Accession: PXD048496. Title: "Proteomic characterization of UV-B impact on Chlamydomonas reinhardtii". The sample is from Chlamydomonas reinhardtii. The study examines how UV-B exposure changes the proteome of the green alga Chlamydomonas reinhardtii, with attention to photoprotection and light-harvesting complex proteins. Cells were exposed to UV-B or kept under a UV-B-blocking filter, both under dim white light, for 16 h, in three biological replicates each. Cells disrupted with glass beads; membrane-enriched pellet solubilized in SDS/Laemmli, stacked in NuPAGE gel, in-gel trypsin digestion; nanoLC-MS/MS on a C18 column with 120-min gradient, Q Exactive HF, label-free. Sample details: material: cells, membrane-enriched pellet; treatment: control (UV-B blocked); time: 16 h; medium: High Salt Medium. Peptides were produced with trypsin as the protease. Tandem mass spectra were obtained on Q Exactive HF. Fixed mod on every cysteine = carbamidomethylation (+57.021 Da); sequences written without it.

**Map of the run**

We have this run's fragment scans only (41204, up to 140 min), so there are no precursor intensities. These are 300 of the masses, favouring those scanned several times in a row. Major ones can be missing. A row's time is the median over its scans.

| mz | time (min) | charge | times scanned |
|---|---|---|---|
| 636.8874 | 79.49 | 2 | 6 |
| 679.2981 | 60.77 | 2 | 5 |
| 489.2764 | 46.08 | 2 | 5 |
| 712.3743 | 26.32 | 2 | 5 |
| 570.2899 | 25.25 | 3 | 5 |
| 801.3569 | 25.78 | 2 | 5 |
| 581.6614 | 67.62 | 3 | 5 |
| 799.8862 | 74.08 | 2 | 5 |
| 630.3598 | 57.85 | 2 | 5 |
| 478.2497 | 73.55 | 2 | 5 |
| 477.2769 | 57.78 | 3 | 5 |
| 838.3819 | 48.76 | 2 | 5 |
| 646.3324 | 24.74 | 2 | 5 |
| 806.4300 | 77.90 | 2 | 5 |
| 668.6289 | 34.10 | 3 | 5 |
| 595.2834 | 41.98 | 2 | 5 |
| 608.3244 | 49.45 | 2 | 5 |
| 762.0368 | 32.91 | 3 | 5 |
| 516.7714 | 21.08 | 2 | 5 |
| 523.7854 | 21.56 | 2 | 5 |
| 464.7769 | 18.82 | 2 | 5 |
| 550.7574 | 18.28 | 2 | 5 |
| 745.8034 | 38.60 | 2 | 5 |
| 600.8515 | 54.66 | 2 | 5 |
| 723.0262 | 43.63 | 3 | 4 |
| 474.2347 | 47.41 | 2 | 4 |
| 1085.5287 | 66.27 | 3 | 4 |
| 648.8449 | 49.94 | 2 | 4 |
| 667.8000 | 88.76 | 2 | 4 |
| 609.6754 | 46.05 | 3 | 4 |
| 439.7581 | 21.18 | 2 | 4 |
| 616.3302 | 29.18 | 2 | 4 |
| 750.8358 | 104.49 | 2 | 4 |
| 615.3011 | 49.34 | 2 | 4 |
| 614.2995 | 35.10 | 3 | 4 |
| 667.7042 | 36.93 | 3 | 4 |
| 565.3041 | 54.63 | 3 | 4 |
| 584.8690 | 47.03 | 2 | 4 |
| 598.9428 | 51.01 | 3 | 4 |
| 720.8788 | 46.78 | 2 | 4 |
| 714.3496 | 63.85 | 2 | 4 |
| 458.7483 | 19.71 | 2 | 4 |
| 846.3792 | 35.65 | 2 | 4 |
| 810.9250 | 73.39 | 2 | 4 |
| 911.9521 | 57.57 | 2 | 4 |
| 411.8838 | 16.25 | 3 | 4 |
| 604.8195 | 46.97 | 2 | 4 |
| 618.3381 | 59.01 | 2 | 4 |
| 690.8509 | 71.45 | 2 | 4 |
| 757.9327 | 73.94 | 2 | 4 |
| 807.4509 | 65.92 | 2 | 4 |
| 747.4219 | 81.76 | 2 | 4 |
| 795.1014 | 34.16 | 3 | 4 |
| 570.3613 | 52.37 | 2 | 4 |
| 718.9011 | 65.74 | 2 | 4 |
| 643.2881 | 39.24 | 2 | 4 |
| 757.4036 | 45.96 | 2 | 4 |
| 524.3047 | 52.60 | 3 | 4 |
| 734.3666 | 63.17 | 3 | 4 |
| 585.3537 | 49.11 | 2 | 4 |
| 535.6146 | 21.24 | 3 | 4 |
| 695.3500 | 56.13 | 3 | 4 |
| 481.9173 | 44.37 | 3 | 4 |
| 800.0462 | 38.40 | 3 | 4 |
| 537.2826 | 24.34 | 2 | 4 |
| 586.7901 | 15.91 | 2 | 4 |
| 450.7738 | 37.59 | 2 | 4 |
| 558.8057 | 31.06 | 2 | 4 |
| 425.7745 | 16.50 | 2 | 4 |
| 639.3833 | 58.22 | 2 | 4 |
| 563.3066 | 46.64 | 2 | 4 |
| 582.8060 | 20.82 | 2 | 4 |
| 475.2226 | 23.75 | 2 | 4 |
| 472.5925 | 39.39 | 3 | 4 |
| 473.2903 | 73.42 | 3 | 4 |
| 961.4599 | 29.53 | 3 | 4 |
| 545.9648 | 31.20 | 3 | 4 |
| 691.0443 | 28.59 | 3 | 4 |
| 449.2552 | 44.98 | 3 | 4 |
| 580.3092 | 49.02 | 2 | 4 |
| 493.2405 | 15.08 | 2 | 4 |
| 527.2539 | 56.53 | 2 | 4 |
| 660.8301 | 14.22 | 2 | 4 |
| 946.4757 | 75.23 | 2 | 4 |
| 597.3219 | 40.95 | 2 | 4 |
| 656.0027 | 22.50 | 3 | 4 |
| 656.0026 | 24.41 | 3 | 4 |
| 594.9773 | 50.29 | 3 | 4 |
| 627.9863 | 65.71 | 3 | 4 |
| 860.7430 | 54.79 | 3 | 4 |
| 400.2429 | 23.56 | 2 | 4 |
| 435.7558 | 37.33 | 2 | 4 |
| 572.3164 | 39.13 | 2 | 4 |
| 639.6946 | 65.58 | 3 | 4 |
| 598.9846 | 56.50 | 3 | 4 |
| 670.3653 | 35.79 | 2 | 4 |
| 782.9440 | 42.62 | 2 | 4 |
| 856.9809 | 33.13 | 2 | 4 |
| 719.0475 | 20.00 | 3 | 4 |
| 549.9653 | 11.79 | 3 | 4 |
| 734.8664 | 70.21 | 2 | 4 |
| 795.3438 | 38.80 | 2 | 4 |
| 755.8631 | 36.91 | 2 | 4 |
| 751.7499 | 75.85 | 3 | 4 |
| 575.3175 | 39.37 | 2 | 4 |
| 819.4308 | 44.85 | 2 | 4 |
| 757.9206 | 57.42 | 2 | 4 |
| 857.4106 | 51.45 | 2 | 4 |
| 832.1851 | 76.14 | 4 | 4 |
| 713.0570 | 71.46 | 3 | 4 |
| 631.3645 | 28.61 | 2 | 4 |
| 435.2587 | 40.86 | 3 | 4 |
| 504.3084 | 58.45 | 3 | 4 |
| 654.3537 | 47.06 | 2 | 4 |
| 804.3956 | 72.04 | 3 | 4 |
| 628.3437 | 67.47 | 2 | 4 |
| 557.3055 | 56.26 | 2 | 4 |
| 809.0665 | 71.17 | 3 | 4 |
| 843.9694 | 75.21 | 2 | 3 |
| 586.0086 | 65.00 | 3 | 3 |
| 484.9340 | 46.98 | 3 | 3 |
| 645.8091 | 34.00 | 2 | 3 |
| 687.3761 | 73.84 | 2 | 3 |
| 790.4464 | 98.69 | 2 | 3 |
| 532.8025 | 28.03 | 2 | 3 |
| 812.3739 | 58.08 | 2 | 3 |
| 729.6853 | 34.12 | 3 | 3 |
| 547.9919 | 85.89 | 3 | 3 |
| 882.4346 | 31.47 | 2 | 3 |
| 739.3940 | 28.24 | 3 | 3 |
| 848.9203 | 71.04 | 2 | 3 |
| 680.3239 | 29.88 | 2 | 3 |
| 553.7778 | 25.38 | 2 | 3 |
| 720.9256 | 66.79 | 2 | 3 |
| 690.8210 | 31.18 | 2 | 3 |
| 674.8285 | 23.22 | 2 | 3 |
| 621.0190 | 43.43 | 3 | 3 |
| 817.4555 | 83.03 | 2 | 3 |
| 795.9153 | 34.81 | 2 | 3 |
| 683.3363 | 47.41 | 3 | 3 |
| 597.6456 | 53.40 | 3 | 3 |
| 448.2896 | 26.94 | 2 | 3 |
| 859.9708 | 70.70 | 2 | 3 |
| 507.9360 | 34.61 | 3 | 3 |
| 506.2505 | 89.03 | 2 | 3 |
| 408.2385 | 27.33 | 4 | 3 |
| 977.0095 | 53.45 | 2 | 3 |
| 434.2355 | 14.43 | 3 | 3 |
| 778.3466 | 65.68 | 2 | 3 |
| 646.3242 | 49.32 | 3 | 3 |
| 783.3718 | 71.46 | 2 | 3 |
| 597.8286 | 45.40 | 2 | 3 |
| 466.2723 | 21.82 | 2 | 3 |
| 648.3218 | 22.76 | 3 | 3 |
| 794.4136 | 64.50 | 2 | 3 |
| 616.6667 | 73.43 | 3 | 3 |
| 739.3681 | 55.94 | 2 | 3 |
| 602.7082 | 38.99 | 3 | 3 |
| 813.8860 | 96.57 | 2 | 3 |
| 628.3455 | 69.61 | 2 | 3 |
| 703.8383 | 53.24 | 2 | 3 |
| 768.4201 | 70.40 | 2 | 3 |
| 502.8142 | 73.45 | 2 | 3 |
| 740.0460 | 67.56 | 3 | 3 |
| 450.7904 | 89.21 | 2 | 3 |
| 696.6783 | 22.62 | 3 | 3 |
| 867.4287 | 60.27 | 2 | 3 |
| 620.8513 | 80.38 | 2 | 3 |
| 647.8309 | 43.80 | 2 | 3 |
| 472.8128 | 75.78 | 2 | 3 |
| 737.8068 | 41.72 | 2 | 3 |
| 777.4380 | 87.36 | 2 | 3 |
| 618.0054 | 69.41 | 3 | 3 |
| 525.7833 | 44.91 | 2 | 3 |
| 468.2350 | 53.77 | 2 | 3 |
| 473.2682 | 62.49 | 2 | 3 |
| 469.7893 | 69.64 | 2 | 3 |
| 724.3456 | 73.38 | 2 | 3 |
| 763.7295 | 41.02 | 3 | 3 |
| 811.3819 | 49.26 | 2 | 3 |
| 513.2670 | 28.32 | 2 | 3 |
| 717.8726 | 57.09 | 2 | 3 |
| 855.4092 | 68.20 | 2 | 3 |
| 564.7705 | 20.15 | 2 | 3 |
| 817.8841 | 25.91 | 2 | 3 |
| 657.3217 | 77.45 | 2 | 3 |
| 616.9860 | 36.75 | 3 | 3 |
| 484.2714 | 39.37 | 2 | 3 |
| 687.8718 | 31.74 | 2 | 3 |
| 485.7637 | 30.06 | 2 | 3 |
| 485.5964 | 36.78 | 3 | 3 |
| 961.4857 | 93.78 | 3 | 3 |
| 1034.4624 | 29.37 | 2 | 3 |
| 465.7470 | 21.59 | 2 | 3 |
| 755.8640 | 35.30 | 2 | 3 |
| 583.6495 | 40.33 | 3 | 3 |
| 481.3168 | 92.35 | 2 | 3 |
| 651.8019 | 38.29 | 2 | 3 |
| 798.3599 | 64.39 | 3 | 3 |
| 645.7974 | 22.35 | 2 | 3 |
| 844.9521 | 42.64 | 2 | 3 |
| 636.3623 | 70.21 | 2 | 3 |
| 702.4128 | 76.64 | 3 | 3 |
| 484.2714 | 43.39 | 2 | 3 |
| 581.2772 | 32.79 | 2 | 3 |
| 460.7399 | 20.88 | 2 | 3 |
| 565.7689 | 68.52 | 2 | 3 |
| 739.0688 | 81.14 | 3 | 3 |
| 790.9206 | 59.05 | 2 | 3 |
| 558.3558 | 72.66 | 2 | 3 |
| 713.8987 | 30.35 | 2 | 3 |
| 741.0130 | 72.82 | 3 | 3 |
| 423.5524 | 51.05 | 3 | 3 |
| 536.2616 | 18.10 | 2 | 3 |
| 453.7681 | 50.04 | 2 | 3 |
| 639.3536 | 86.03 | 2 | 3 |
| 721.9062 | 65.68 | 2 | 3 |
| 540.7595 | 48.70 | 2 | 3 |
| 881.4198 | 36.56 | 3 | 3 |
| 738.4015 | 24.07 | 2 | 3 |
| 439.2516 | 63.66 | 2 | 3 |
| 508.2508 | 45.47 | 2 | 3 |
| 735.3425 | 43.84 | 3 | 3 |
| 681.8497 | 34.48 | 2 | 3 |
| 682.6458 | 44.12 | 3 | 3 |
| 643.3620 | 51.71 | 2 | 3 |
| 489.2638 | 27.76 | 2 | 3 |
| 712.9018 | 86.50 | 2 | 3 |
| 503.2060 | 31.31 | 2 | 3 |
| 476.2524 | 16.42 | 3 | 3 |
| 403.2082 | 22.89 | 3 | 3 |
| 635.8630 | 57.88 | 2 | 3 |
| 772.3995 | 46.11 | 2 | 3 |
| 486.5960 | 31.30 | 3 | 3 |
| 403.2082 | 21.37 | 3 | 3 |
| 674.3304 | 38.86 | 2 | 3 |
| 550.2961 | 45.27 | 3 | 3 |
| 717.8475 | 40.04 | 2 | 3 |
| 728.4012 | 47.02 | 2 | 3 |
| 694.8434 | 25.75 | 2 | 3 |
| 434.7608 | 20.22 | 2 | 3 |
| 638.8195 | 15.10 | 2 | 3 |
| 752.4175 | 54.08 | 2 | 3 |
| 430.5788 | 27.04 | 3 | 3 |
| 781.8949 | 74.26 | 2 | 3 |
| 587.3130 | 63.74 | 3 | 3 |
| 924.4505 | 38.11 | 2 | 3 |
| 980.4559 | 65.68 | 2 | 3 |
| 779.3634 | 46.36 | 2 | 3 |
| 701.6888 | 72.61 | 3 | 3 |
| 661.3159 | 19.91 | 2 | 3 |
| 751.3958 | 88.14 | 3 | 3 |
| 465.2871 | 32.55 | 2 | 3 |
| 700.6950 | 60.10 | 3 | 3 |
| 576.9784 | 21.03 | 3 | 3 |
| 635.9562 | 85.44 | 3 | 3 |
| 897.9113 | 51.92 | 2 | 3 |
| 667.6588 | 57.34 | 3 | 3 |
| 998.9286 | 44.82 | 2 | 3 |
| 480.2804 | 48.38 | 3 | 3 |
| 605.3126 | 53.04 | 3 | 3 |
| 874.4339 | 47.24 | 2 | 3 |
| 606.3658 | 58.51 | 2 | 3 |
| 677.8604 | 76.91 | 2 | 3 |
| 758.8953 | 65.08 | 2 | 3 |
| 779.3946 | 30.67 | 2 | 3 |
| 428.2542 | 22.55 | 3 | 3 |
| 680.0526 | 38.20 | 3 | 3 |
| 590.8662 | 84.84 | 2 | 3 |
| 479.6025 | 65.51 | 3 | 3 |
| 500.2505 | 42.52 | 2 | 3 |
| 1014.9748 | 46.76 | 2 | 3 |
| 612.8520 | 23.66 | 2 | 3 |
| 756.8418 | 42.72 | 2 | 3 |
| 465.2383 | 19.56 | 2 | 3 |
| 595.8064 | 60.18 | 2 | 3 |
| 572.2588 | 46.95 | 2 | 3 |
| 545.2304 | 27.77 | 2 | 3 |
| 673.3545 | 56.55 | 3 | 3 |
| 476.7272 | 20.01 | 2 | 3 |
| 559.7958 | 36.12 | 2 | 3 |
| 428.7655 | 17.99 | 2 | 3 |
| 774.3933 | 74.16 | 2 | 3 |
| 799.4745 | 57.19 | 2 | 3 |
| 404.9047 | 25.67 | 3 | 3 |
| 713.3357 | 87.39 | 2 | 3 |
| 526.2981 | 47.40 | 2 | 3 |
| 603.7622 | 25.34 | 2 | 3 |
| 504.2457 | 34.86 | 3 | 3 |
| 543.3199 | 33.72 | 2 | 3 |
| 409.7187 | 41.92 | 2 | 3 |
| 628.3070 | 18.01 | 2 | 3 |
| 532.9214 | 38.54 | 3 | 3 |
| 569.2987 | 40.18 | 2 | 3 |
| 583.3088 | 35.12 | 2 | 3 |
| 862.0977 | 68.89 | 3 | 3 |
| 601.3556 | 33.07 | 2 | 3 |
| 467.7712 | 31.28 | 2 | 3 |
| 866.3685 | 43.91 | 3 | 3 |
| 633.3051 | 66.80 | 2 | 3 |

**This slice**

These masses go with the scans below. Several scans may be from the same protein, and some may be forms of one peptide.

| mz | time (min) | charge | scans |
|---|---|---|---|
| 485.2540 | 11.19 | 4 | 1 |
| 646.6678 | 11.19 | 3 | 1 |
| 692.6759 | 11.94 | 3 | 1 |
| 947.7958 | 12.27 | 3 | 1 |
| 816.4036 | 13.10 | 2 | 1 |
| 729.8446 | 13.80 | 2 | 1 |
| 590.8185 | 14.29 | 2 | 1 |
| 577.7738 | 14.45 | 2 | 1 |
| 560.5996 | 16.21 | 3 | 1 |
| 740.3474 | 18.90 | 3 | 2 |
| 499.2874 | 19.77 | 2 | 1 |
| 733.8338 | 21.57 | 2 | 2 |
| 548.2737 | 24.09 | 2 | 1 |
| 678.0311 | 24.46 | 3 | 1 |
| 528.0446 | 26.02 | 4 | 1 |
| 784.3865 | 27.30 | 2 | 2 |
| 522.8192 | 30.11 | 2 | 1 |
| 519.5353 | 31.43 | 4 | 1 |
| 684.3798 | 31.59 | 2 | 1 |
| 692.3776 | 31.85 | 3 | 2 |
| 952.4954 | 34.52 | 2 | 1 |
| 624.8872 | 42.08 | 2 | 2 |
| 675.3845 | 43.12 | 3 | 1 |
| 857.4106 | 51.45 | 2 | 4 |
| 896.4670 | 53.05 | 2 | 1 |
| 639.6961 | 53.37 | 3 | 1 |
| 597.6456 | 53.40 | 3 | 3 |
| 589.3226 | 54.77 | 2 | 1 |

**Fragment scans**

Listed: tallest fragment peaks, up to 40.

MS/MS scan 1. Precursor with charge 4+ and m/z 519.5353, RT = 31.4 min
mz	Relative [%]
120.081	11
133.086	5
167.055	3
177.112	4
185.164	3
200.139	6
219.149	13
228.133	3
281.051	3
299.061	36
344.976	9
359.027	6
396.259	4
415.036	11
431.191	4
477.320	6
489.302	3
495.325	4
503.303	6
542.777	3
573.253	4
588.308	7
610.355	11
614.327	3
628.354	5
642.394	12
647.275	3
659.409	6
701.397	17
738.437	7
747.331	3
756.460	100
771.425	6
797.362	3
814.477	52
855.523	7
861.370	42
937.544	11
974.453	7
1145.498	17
Putative IDs: {"FVDVM[Oxidation]KEQNIVPGIKVDK": "60%"}
From: Fructose-bisphosphate aldolase 1, chloroplastic (ALDCHL, Q42690), if the peptide is right
Interpreted peaks:
120.081 → imm F
219.149 → a2
396.259 → internal PGIK
489.302 → y4
495.325 → internal PGIKV
610.355 → internal PGIKVD
642.394 → y6-NH3
659.409 → y6
738.437 → y7-H2O
756.460 → y7
855.523 → y8

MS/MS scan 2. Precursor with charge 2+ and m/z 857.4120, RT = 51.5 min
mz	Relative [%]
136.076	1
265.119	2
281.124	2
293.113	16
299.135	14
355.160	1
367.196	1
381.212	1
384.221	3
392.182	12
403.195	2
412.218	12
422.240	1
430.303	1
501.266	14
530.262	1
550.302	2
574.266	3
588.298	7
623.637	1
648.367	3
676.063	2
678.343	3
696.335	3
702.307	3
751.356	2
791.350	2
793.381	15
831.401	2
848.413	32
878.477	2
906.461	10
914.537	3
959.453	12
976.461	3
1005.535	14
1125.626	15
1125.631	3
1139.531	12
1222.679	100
Putative IDs: {"[Formyl]-VGNLYYQPYSPEQK": "85%"}
From: Cytochrome f (petA, P23577)
Interpreted peaks:
136.076 → imm Y
281.124 → b3-H2O
299.135 → b3
355.160 → internal PEQ
384.221 → a4
412.218 → b4
501.266 → y4
588.298 → y5
702.307 → internal PYSPEQ
751.356 → y6
848.413 → y7
959.453 → y8-NH3
1139.531 → y9

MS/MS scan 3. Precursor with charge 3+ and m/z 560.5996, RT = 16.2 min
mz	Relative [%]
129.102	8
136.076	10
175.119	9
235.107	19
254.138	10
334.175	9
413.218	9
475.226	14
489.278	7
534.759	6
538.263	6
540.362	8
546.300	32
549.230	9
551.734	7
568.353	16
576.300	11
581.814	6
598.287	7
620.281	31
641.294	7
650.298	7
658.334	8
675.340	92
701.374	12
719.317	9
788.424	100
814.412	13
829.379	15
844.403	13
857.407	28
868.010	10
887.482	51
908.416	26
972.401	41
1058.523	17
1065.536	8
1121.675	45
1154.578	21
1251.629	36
Putative IDs: {"GRGILAMDESNATCGK": "60%"}
From: Fructose-bisphosphate aldolase 1, chloroplastic (ALDCHL, Q42690), if the peptide is right
Interpreted peaks:
129.102 → y1-H2O
540.362 → a6
568.353 → b6
650.298 → y6
719.317 → y7-H2O
814.412 → b8

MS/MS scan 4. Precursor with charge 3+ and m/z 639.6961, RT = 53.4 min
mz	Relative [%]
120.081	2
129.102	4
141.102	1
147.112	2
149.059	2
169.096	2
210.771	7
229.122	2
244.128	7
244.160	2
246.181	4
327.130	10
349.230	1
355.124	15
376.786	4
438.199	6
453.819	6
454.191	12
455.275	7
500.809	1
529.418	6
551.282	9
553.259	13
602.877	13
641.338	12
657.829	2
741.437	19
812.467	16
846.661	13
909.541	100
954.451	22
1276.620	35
Putative IDs: {"AN[Ammonia-loss]GEVVVDKIPAGPDLIVK": "35%"}
From: Cytochrome f (petA, P23577), if the peptide is right
Interpreted peaks:
129.102 → y1-H2O
141.102 → internal PA-CO
147.112 → y1
169.096 → internal PA
244.128 → internal DK
246.181 → y2
327.130 → a4
355.124 → b4
438.199 → internal PAGPD
454.191 → b5
455.275 → y9++
551.282 → internal PAGPDL
553.259 → b6
741.437 → y7
909.541 → y9

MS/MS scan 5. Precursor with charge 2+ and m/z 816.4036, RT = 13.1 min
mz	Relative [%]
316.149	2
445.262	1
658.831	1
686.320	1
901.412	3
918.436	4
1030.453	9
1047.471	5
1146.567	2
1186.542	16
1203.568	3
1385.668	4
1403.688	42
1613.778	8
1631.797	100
Putative IDs: {"LDSIGVENTEENRR": "99%"}
From: Fructose-bisphosphate aldolase 1, chloroplastic (ALDCHL, Q42690)
Interpreted peaks:
316.149 → b3
445.262 → y3
658.831 → y11++
686.320 → y5-NH3
901.412 → y7-NH3
918.436 → y7
1030.453 → y8-NH3
1047.471 → y8
1186.542 → y10-NH3
1203.568 → y10
1385.668 → y12-H2O
1403.688 → y12
1631.797 → parent

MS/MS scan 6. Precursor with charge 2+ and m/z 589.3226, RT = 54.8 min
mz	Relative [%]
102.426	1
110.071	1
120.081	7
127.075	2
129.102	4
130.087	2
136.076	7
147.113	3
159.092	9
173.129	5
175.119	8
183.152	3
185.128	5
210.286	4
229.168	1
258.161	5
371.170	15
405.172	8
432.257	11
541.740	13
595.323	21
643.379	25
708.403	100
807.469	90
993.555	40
Putative IDs: {"SPWVLYVSAR": "99%"}
From: Uncharacterized protein (CHLRE_17g712300v5, A0A2K3CPR2)
Interpreted peaks:
136.076 → imm Y
159.092 → imm W
175.119 → y1
371.170 → b3
432.257 → y4
595.323 → y5
708.403 → y6
807.469 → y7
993.555 → y8

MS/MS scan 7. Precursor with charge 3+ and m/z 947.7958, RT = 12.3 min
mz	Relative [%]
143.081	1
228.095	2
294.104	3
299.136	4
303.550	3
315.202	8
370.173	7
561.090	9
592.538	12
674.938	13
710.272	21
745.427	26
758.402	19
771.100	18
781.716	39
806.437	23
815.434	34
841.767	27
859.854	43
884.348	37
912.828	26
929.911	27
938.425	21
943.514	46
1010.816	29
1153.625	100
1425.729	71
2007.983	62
Putative IDs: {"AASSAGASSSGPGAASGAAGGASPLQGGGGSGKPAK": "60%"}
From: Uncharacterized protein (CHLRE_12g510000v5, A0A2K3D2N5), if the peptide is right
Interpreted peaks:
143.081 → b2
299.136 → b4-H2O
315.202 → y3
370.173 → b5-H2O
758.402 → y9
815.434 → y10
943.514 → y11
1153.625 → y13
1425.729 → y17
2007.983 → y25

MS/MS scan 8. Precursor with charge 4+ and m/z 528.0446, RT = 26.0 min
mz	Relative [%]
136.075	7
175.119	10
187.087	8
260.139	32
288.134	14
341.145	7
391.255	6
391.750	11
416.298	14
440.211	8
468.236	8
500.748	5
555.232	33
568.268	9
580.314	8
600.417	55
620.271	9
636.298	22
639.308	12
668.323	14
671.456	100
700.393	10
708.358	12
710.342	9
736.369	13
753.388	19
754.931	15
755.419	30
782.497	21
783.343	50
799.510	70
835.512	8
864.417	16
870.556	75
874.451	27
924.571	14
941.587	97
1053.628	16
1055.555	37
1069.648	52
Putative IDs: {"TWQGKPENVQAAQAALLKR": "99%"}
From: Fructose-bisphosphate aldolase 1, chloroplastic (ALDCHL, Q42690)
Interpreted peaks:
175.119 → y1
260.139 → a2
288.134 → b2
341.145 → internal PEN
391.750 → y7-NH3++
416.298 → y3
440.211 → internal PENV
600.417 → y5
639.308 → internal PENVQA
671.456 → y6
754.931 → y14++
799.510 → y7
870.556 → y8
941.587 → y9
1069.648 → y10

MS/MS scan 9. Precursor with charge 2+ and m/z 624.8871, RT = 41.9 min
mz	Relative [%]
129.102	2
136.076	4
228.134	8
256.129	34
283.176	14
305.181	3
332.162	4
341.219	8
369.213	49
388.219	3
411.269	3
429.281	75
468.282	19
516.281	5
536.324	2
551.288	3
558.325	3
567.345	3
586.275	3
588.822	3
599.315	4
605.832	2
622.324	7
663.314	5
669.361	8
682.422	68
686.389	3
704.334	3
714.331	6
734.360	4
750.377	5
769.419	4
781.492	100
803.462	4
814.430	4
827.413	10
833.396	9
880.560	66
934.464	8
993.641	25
Putative IDs: {"[Formyl]-NILVVGPVPGKK": "40%"}
From: Cytochrome f (petA, P23577), if the peptide is right
Interpreted peaks:
129.102 → y1-H2O
228.134 → a2
256.129 → b2
283.176 → internal PGK
341.219 → a3
369.213 → b3
411.269 → y4-H2O
429.281 → y4
468.282 → b4
567.345 → b5
682.422 → y7
781.492 → y8
803.462 → b8-NH3
880.560 → y9
993.641 → y10

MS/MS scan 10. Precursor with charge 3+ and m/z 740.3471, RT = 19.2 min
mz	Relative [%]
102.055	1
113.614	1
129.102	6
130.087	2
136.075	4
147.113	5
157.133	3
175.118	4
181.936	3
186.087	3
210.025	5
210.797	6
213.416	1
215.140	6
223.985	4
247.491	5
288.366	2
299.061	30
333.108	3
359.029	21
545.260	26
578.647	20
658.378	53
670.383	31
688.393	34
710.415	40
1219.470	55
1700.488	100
Putative IDs: none found

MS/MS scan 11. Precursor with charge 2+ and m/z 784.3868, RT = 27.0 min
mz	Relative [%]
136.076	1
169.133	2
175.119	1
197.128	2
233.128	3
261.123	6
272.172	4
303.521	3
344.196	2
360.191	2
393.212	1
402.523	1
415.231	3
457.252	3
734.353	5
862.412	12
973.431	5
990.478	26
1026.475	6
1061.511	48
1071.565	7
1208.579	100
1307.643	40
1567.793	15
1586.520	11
Putative IDs: {"YPVFAQQNYANPR": "99%"}
From: Cytochrome f (petA, P23577)
Interpreted peaks:
136.076 → imm Y
169.133 → internal PV-CO
175.119 → y1
197.128 → internal PV
233.128 → a2
261.123 → b2
272.172 → y2
344.196 → internal PVF
360.191 → b3
415.231 → internal PVFA
457.252 → y4
734.353 → y6
862.412 → y7
990.478 → y8
1061.511 → y9
1208.579 → y10
1307.643 → y11

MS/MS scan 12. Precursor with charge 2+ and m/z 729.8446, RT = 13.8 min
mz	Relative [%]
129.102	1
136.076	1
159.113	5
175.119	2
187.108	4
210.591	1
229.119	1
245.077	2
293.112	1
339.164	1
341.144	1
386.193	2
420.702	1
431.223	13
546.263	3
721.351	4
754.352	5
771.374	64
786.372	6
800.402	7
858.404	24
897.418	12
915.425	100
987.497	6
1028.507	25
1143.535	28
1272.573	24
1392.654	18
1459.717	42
Putative IDs: {"SVEDLGSPQDAANR": "99%"}
From: PsbP C-terminal domain-containing protein (CHLRE_08g362900v5, A0A2K3DGM6)
Interpreted peaks:
159.113 → a2
175.119 → y1
187.108 → b2
229.119 → internal VE
245.077 → internal ED
341.144 → internal PQD
386.193 → y7++
420.702 → y8-H2O++
546.263 → y5
754.352 → y7-NH3
771.374 → y7
858.404 → y8
897.418 → y9-H2O
915.425 → y9
1028.507 → y10
1143.535 → y11
1272.573 → y12

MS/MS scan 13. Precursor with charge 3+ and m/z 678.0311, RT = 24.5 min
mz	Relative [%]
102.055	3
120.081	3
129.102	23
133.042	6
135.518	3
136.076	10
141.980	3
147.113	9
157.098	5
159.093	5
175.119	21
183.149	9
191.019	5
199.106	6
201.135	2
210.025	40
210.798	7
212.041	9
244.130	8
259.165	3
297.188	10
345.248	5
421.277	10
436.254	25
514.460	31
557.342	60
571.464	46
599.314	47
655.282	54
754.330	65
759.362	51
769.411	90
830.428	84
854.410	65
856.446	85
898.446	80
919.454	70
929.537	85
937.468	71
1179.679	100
Putative IDs: {"KYSEM[Oxidation]VVPILSPDPAKNK": "90%"}
From: Cytochrome f (petA, P23577)
Interpreted peaks:
102.055 → imm E
129.102 → y1-H2O
136.076 → imm Y
147.113 → y1
244.130 → y2-NH3
557.342 → y5
655.282 → b5
754.330 → b6
769.411 → y7
856.446 → y8
1179.679 → y11

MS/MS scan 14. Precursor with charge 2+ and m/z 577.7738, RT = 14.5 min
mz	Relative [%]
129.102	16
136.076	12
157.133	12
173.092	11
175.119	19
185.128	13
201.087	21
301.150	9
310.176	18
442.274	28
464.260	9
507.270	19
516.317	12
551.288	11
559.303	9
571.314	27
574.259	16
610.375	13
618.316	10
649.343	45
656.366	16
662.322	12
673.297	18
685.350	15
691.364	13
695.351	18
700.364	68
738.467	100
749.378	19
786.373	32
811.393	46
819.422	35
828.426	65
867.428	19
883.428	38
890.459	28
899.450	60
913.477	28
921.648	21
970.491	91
Putative IDs: {"AEAPTM[Oxidation]LDYK": "75%"}
From: Phosphoserine aminotransferase (CHLRE_07g331550v5, A8IH03), if the peptide is right
Interpreted peaks:
129.102 → y1-H2O
136.076 → imm Y
173.092 → a2
201.087 → b2
310.176 → y2
786.373 → y6
819.422 → y7-CH4SO
883.428 → y7
890.459 → y8-CH4SO
Likely interfering peptide: AIAAQEEPLGR, charge 2, m/z 577.81; its peaks: y1 175.119, b2 185.128, y4 442.274, y6 700.364, y7 828.426, y9 970.491

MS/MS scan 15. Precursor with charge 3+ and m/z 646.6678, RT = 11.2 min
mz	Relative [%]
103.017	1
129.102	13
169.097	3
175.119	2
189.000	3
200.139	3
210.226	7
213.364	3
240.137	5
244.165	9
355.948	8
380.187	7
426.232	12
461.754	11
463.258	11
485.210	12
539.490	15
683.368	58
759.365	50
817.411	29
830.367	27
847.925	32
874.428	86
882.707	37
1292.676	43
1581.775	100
Putative IDs: {"AEAKPSVPAAAAGGADSDKPK": "90%"}
From: Uncharacterized protein (CHLRE_17g712300v5, A0A2K3CPR2)
Interpreted peaks:
129.102 → y1-H2O
169.097 → internal PA
200.139 → internal AK
240.137 → b5-H2O++
244.165 → y2
426.232 → b9++
461.754 → b10++
683.368 → b7
817.411 → y8
847.925 → b19++
874.428 → y9

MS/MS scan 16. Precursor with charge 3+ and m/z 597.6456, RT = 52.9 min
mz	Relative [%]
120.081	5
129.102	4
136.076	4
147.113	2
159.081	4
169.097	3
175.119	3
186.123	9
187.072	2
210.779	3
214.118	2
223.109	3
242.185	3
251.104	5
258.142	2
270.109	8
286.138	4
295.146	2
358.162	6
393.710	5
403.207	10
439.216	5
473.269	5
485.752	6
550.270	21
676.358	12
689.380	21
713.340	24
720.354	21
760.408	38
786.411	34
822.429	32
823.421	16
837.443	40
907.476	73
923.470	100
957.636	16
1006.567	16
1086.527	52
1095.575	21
Putative IDs: {"NVSYLKYPIYFGGNR": "99%"}
From: Cytochrome f (petA, P23577)
Interpreted peaks:
120.081 → imm F
136.076 → imm Y
175.119 → y1
186.123 → a2
214.118 → b2
403.207 → y4
550.270 → y5
713.340 → y6
923.470 → y8
1086.527 → y9

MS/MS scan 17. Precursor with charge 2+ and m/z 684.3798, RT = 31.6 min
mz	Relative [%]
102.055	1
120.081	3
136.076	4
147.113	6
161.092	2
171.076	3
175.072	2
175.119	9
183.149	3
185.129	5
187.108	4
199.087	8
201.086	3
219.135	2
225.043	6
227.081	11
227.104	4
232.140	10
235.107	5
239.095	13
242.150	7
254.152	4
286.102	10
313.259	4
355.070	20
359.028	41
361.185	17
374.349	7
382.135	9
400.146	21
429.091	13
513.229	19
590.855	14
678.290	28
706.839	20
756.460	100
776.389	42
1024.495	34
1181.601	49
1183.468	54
Putative IDs: {"[Formyl]-EQNIVPGIKVDK": "35%"}
From: Fructose-bisphosphate aldolase 1, chloroplastic (ALDCHL, Q42690), if the peptide is right
Interpreted peaks:
102.055 → imm E
147.113 → y1
254.152 → internal VPG
286.102 → b2
382.135 → b3-H2O
400.146 → b3
513.229 → b4
756.460 → y7

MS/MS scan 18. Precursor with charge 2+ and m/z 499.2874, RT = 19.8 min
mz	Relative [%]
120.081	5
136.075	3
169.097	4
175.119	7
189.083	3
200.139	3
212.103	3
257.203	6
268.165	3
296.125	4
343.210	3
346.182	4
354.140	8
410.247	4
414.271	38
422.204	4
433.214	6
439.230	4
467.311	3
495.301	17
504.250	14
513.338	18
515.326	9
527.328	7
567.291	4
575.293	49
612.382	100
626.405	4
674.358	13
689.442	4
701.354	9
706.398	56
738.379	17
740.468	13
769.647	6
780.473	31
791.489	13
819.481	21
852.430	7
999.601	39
Putative IDs: {"EQNIVPGIK": "98%"}
From: Fructose-bisphosphate aldolase 1, chloroplastic (ALDCHL, Q42690)
Interpreted peaks:
354.140 → b3-H2O
414.271 → y4
513.338 → y5
738.379 → b7
740.468 → y7

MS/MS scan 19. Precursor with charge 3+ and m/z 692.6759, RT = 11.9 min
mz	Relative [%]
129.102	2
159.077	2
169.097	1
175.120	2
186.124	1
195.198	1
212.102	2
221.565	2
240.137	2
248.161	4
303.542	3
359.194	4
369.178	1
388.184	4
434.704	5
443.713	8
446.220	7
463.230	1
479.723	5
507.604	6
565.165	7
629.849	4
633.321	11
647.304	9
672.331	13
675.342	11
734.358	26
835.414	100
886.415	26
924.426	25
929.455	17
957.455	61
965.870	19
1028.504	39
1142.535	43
Putative IDs: {"SAMRPQGTGAANVTTNAAETK": "99%"}
From: ABC transporter domain-containing protein (CHLRE_05g241350v5, A0A2K3DT81)
Interpreted peaks:
129.102 → y1-H2O
159.077 → b2
248.161 → y2
359.194 → y3-H2O
388.184 → internal TTNA
434.704 → b9-H2O++
443.713 → b9++
446.220 → b4
633.321 → y6
734.358 → y7
835.414 → y8
886.415 → b9
929.455 → a10
957.455 → b10
1028.504 → b11
1142.535 → b12

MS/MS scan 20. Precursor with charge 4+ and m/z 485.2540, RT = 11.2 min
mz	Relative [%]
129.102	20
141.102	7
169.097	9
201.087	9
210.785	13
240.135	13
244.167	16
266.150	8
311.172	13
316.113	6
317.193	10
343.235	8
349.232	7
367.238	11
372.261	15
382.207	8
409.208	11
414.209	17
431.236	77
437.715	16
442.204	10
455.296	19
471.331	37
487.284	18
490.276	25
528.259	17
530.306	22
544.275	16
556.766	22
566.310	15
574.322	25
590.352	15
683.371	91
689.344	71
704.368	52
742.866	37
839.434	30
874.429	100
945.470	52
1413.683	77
The same neutral mass as scan 15, at another charge and at about the same time. Shared peaks include scan 15's b7, y2 and y9.
Putative IDs: {"AEAKPSVPAAAAGGADSDKPK": "99%"}
From: Uncharacterized protein (CHLRE_17g712300v5, A0A2K3CPR2)
Interpreted peaks:
129.102 → y1-H2O
141.102 → internal PA-CO
169.097 → internal PA
201.087 → b2
240.135 → b5-H2O++
244.167 → y2
311.172 → internal PAAA
372.261 → y3
382.207 → b4-H2O
409.208 → y8++
437.715 → y9++
487.284 → y4
544.275 → y12++
574.322 → y5
683.371 → b7
689.344 → y6
874.429 → y9
945.470 → y10

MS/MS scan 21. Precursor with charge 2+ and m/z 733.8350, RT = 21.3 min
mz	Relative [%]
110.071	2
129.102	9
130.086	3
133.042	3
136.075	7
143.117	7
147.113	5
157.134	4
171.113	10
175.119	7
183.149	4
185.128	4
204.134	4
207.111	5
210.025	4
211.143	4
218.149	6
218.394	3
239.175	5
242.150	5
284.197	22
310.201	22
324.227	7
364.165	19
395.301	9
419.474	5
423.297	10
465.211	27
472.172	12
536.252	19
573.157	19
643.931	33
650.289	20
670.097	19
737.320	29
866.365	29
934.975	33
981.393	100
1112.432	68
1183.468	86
Putative IDs: {"GILAMDESNATCGK": "99%"}
From: Fructose-bisphosphate aldolase 1, chloroplastic (ALDCHL, Q42690)
Interpreted peaks:
129.102 → y1-H2O
130.086 → y1-NH3
133.042 → imm C(cam)
143.117 → a2
147.113 → y1
157.134 → internal LA-CO
171.113 → b2
185.128 → internal LA
204.134 → y2
284.197 → b3
364.165 → y3
465.211 → y4
536.252 → y5
650.289 → y6
737.320 → y7
866.365 → y8
981.393 → y9
1112.432 → y10
1183.468 → y11

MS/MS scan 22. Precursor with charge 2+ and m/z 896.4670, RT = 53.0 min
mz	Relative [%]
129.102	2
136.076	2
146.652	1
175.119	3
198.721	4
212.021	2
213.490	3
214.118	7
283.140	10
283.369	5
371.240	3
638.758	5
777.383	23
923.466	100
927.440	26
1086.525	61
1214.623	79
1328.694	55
Putative IDs: {"NVSYLKYPIYFGGNR picked at isotope +1": "90%"}
From: Cytochrome f (petA, P23577)
Interpreted peaks:
136.076 → imm Y
175.119 → y1
214.118 → b2
283.140 → b3-H2O
923.466 → y8
1086.525 → y9
1214.623 → y10

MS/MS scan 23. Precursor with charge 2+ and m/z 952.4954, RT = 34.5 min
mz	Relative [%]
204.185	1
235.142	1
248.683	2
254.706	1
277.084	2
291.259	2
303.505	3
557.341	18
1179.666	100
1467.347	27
Putative IDs: {"YSEM[Oxidation]VVPILSPDPAKNK": "60%"}
From: Cytochrome f (petA, P23577), if the peptide is right
Interpreted peaks:
277.084 → internal EM[Oxidation]
557.341 → y5
1179.666 → y11

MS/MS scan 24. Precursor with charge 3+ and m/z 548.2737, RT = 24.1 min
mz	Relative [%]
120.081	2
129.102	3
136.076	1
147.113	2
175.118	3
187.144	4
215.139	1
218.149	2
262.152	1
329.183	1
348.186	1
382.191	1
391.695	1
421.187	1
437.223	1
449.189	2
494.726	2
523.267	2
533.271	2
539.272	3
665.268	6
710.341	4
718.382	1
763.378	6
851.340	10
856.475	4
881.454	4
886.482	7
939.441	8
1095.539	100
Putative IDs: {"VTKMCLFNTHYTK": "30%"}
From: Uncharacterized protein (CHLRE_09g392282v5, A0A2K3DE97), if the peptide is right
Interpreted peaks:
120.081 → imm F
129.102 → y1-H2O
136.076 → imm Y
147.113 → y1
382.191 → y6++
539.272 → b9-H2O++
763.378 → y6
1095.539 → b9

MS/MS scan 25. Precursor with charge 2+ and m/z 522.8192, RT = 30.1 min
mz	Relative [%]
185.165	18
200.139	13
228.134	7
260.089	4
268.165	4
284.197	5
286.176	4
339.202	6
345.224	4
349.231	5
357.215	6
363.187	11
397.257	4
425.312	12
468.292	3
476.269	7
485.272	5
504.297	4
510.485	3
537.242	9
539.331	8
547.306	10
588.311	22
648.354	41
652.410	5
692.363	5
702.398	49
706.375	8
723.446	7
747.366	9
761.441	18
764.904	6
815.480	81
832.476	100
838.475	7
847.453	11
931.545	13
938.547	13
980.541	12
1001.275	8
Putative IDs: {"IVAITALSEK": "99%"}
From: Cytochrome f (petA, P23577)
Interpreted peaks:
185.165 → a2
268.165 → internal AIT-H2O
284.197 → b3
286.176 → internal AIT
357.215 → internal AITA
363.187 → y3
476.269 → y4
547.306 → y5
648.354 → y6
761.441 → y7
832.476 → y8
931.545 → y9

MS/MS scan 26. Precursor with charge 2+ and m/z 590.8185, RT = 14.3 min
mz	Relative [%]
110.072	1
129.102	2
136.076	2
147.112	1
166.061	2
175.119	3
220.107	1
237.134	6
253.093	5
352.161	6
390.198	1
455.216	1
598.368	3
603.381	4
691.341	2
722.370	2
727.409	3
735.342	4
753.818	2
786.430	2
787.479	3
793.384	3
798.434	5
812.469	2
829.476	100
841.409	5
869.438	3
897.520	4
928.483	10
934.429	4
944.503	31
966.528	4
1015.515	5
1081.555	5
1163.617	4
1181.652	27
Putative IDs: {"VHDPELLTTR": "99%"}
From: aspartate--tRNA ligase (CHLRE_06g279150v5, A8J1X8)
Interpreted peaks:
110.072 → imm H
175.119 → y1
237.134 → b2
253.093 → internal HD
352.161 → b3
455.216 → internal DPEL
603.381 → y5
691.341 → b6
829.476 → y7
944.503 → y8
1081.555 → y9

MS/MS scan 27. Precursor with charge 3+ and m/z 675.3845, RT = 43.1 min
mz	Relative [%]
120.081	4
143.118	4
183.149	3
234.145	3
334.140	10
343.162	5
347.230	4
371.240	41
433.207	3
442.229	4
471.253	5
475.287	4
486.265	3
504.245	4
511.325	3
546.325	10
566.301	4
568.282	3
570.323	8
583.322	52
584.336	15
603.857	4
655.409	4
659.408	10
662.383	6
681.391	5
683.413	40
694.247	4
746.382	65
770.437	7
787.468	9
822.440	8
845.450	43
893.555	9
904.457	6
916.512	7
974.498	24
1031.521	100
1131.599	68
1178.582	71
Putative IDs: {"IKDGAVVPITGGEQLAQLSK": "99%"}
From: Uncharacterized protein (CHLRE_17g712300v5, A0A2K3CPR2)
Interpreted peaks:
234.145 → y2
343.162 → internal DGAV
347.230 → y3
442.229 → internal EQLA
475.287 → y4
546.325 → y5
566.301 → y11++
584.336 → b6
655.409 → a7
659.408 → y6
683.413 → b7
770.437 → y15++
787.468 → y7
893.555 → b9
916.512 → y8
1131.599 → y11
Likely interfering peptide: AVFGEVYPDPVR, charge 2, m/z 674.85; its peaks: y3 371.240, y4 486.265, b5 504.245, y5 583.322, y6 746.382, y7 845.450, y8 974.498, y9 1031.521, y10 1178.582

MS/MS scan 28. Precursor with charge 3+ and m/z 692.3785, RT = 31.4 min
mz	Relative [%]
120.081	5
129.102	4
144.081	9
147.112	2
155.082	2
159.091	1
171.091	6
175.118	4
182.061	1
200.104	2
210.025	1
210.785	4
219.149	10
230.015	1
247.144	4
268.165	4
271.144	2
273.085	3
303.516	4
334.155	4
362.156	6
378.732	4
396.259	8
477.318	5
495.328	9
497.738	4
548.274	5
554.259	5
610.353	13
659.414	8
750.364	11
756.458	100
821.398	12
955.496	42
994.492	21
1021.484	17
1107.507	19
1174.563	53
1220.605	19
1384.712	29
Putative IDs: {"FVDVM[Oxidation]KEQNIVPGIKVDK": "90%"}
From: Fructose-bisphosphate aldolase 1, chloroplastic (ALDCHL, Q42690)
Interpreted peaks:
120.081 → imm F
129.102 → y1-H2O
147.112 → y1
219.149 → a2
247.144 → b2
268.165 → internal PGI
378.732 → y7++
396.259 → internal PGIK
495.328 → internal PGIKV
554.259 → b9++
610.353 → internal PGIKVD
659.414 → y6
756.458 → y7
1107.507 → b9
1220.605 → b10

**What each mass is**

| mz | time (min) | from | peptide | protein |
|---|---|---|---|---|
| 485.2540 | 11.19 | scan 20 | AEAKPSVPAAAAGGADSDKPK | Uncharacterized protein (A0A2K3CPR2) |
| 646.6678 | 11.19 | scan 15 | AEAKPSVPAAAAGGADSDKPK | Uncharacterized protein (A0A2K3CPR2) |
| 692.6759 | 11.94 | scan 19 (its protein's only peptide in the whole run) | SAMRPQGTGAANVTTNAAETK | ABC transporter domain-containing protein (A0A2K3DT81) (rests on one peptide) |
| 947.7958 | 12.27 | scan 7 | AASSAGASSSGPGAASGAAGGASPLQGGGGSGKPAK (uncertain) | Uncharacterized protein (A0A2K3D2N5), if the peptide is right |
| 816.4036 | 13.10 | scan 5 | LDSIGVENTEENRR | ALDCHL |
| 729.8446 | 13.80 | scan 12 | SVEDLGSPQDAANR | PsbP C-terminal domain-containing protein (A0A2K3DGM6) |
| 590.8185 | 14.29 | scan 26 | VHDPELLTTR | aspartate--tRNA ligase (A8J1X8) |
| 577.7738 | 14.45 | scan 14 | AEAPTM[Oxidation]LDYK (uncertain) | Phosphoserine aminotransferase (A8IH03), if the peptide is right |
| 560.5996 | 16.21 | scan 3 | GRGILAMDESNATCGK (uncertain) | ALDCHL, if the peptide is right |
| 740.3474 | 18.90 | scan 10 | unassigned | - |
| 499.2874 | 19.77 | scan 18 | EQNIVPGIK | ALDCHL |
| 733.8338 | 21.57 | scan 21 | GILAMDESNATCGK | ALDCHL |
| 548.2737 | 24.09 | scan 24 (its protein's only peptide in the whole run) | VTKMCLFNTHYTK (only a guess) | Uncharacterized protein (A0A2K3DE97), if the peptide is right (rests on one peptide) |
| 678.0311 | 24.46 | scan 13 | KYSEM[Oxidation]VVPILSPDPAKNK | petA |
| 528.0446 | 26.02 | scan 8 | TWQGKPENVQAAQAALLKR | ALDCHL |
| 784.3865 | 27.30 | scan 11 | YPVFAQQNYANPR | petA |
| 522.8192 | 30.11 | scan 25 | IVAITALSEK | petA |
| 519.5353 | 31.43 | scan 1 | FVDVM[Oxidation]KEQNIVPGIKVDK (uncertain) | ALDCHL, if the peptide is right |
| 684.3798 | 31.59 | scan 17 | [Formyl]-EQNIVPGIKVDK (only a guess) | ALDCHL, if the peptide is right |
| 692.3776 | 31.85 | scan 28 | FVDVM[Oxidation]KEQNIVPGIKVDK | ALDCHL |
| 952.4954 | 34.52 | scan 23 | YSEM[Oxidation]VVPILSPDPAKNK (uncertain) | petA, if the peptide is right |
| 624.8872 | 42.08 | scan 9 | [Formyl]-NILVVGPVPGKK (only a guess) | petA, if the peptide is right |
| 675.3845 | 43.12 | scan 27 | IKDGAVVPITGGEQLAQLSK | Uncharacterized protein (A0A2K3CPR2) |
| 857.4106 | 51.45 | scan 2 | [Formyl]-VGNLYYQPYSPEQK | petA |
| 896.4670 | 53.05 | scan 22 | NVSYLKYPIYFGGNR picked at isotope +1 | petA |
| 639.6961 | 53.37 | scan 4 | AN[Ammonia-loss]GEVVVDKIPAGPDLIVK (only a guess) | petA, if the peptide is right |
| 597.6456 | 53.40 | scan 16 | NVSYLKYPIYFGGNR | petA |
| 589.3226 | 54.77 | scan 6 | SPWVLYVSAR | Uncharacterized protein (A0A2K3CPR2) |

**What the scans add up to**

- Scans 2, 11, 13, 16, 22 and 25: 5 peptides of Cytochrome f (petA, P23577). These scans cover residues 32-44, 128-141, 153-185 and 210-219 of its 317 residues. Scans 4, 9 and 23 may belong here too.
- Scans 5, 8, 18, 21 and 28: 5 peptides of Fructose-bisphosphate aldolase 1, chloroplastic (ALDCHL, Q42690). These scans cover residues 47-60, 62-75, 111-128 and 327-345 of its 377 residues. Scans 1, 3 and 17 may belong here too.
- Scans 6, 15, 20 and 27: 3 peptides of Uncharacterized protein (CHLRE_17g712300v5, A0A2K3CPR2). These scans cover residues 624-643 and 804-834 of its 995 residues.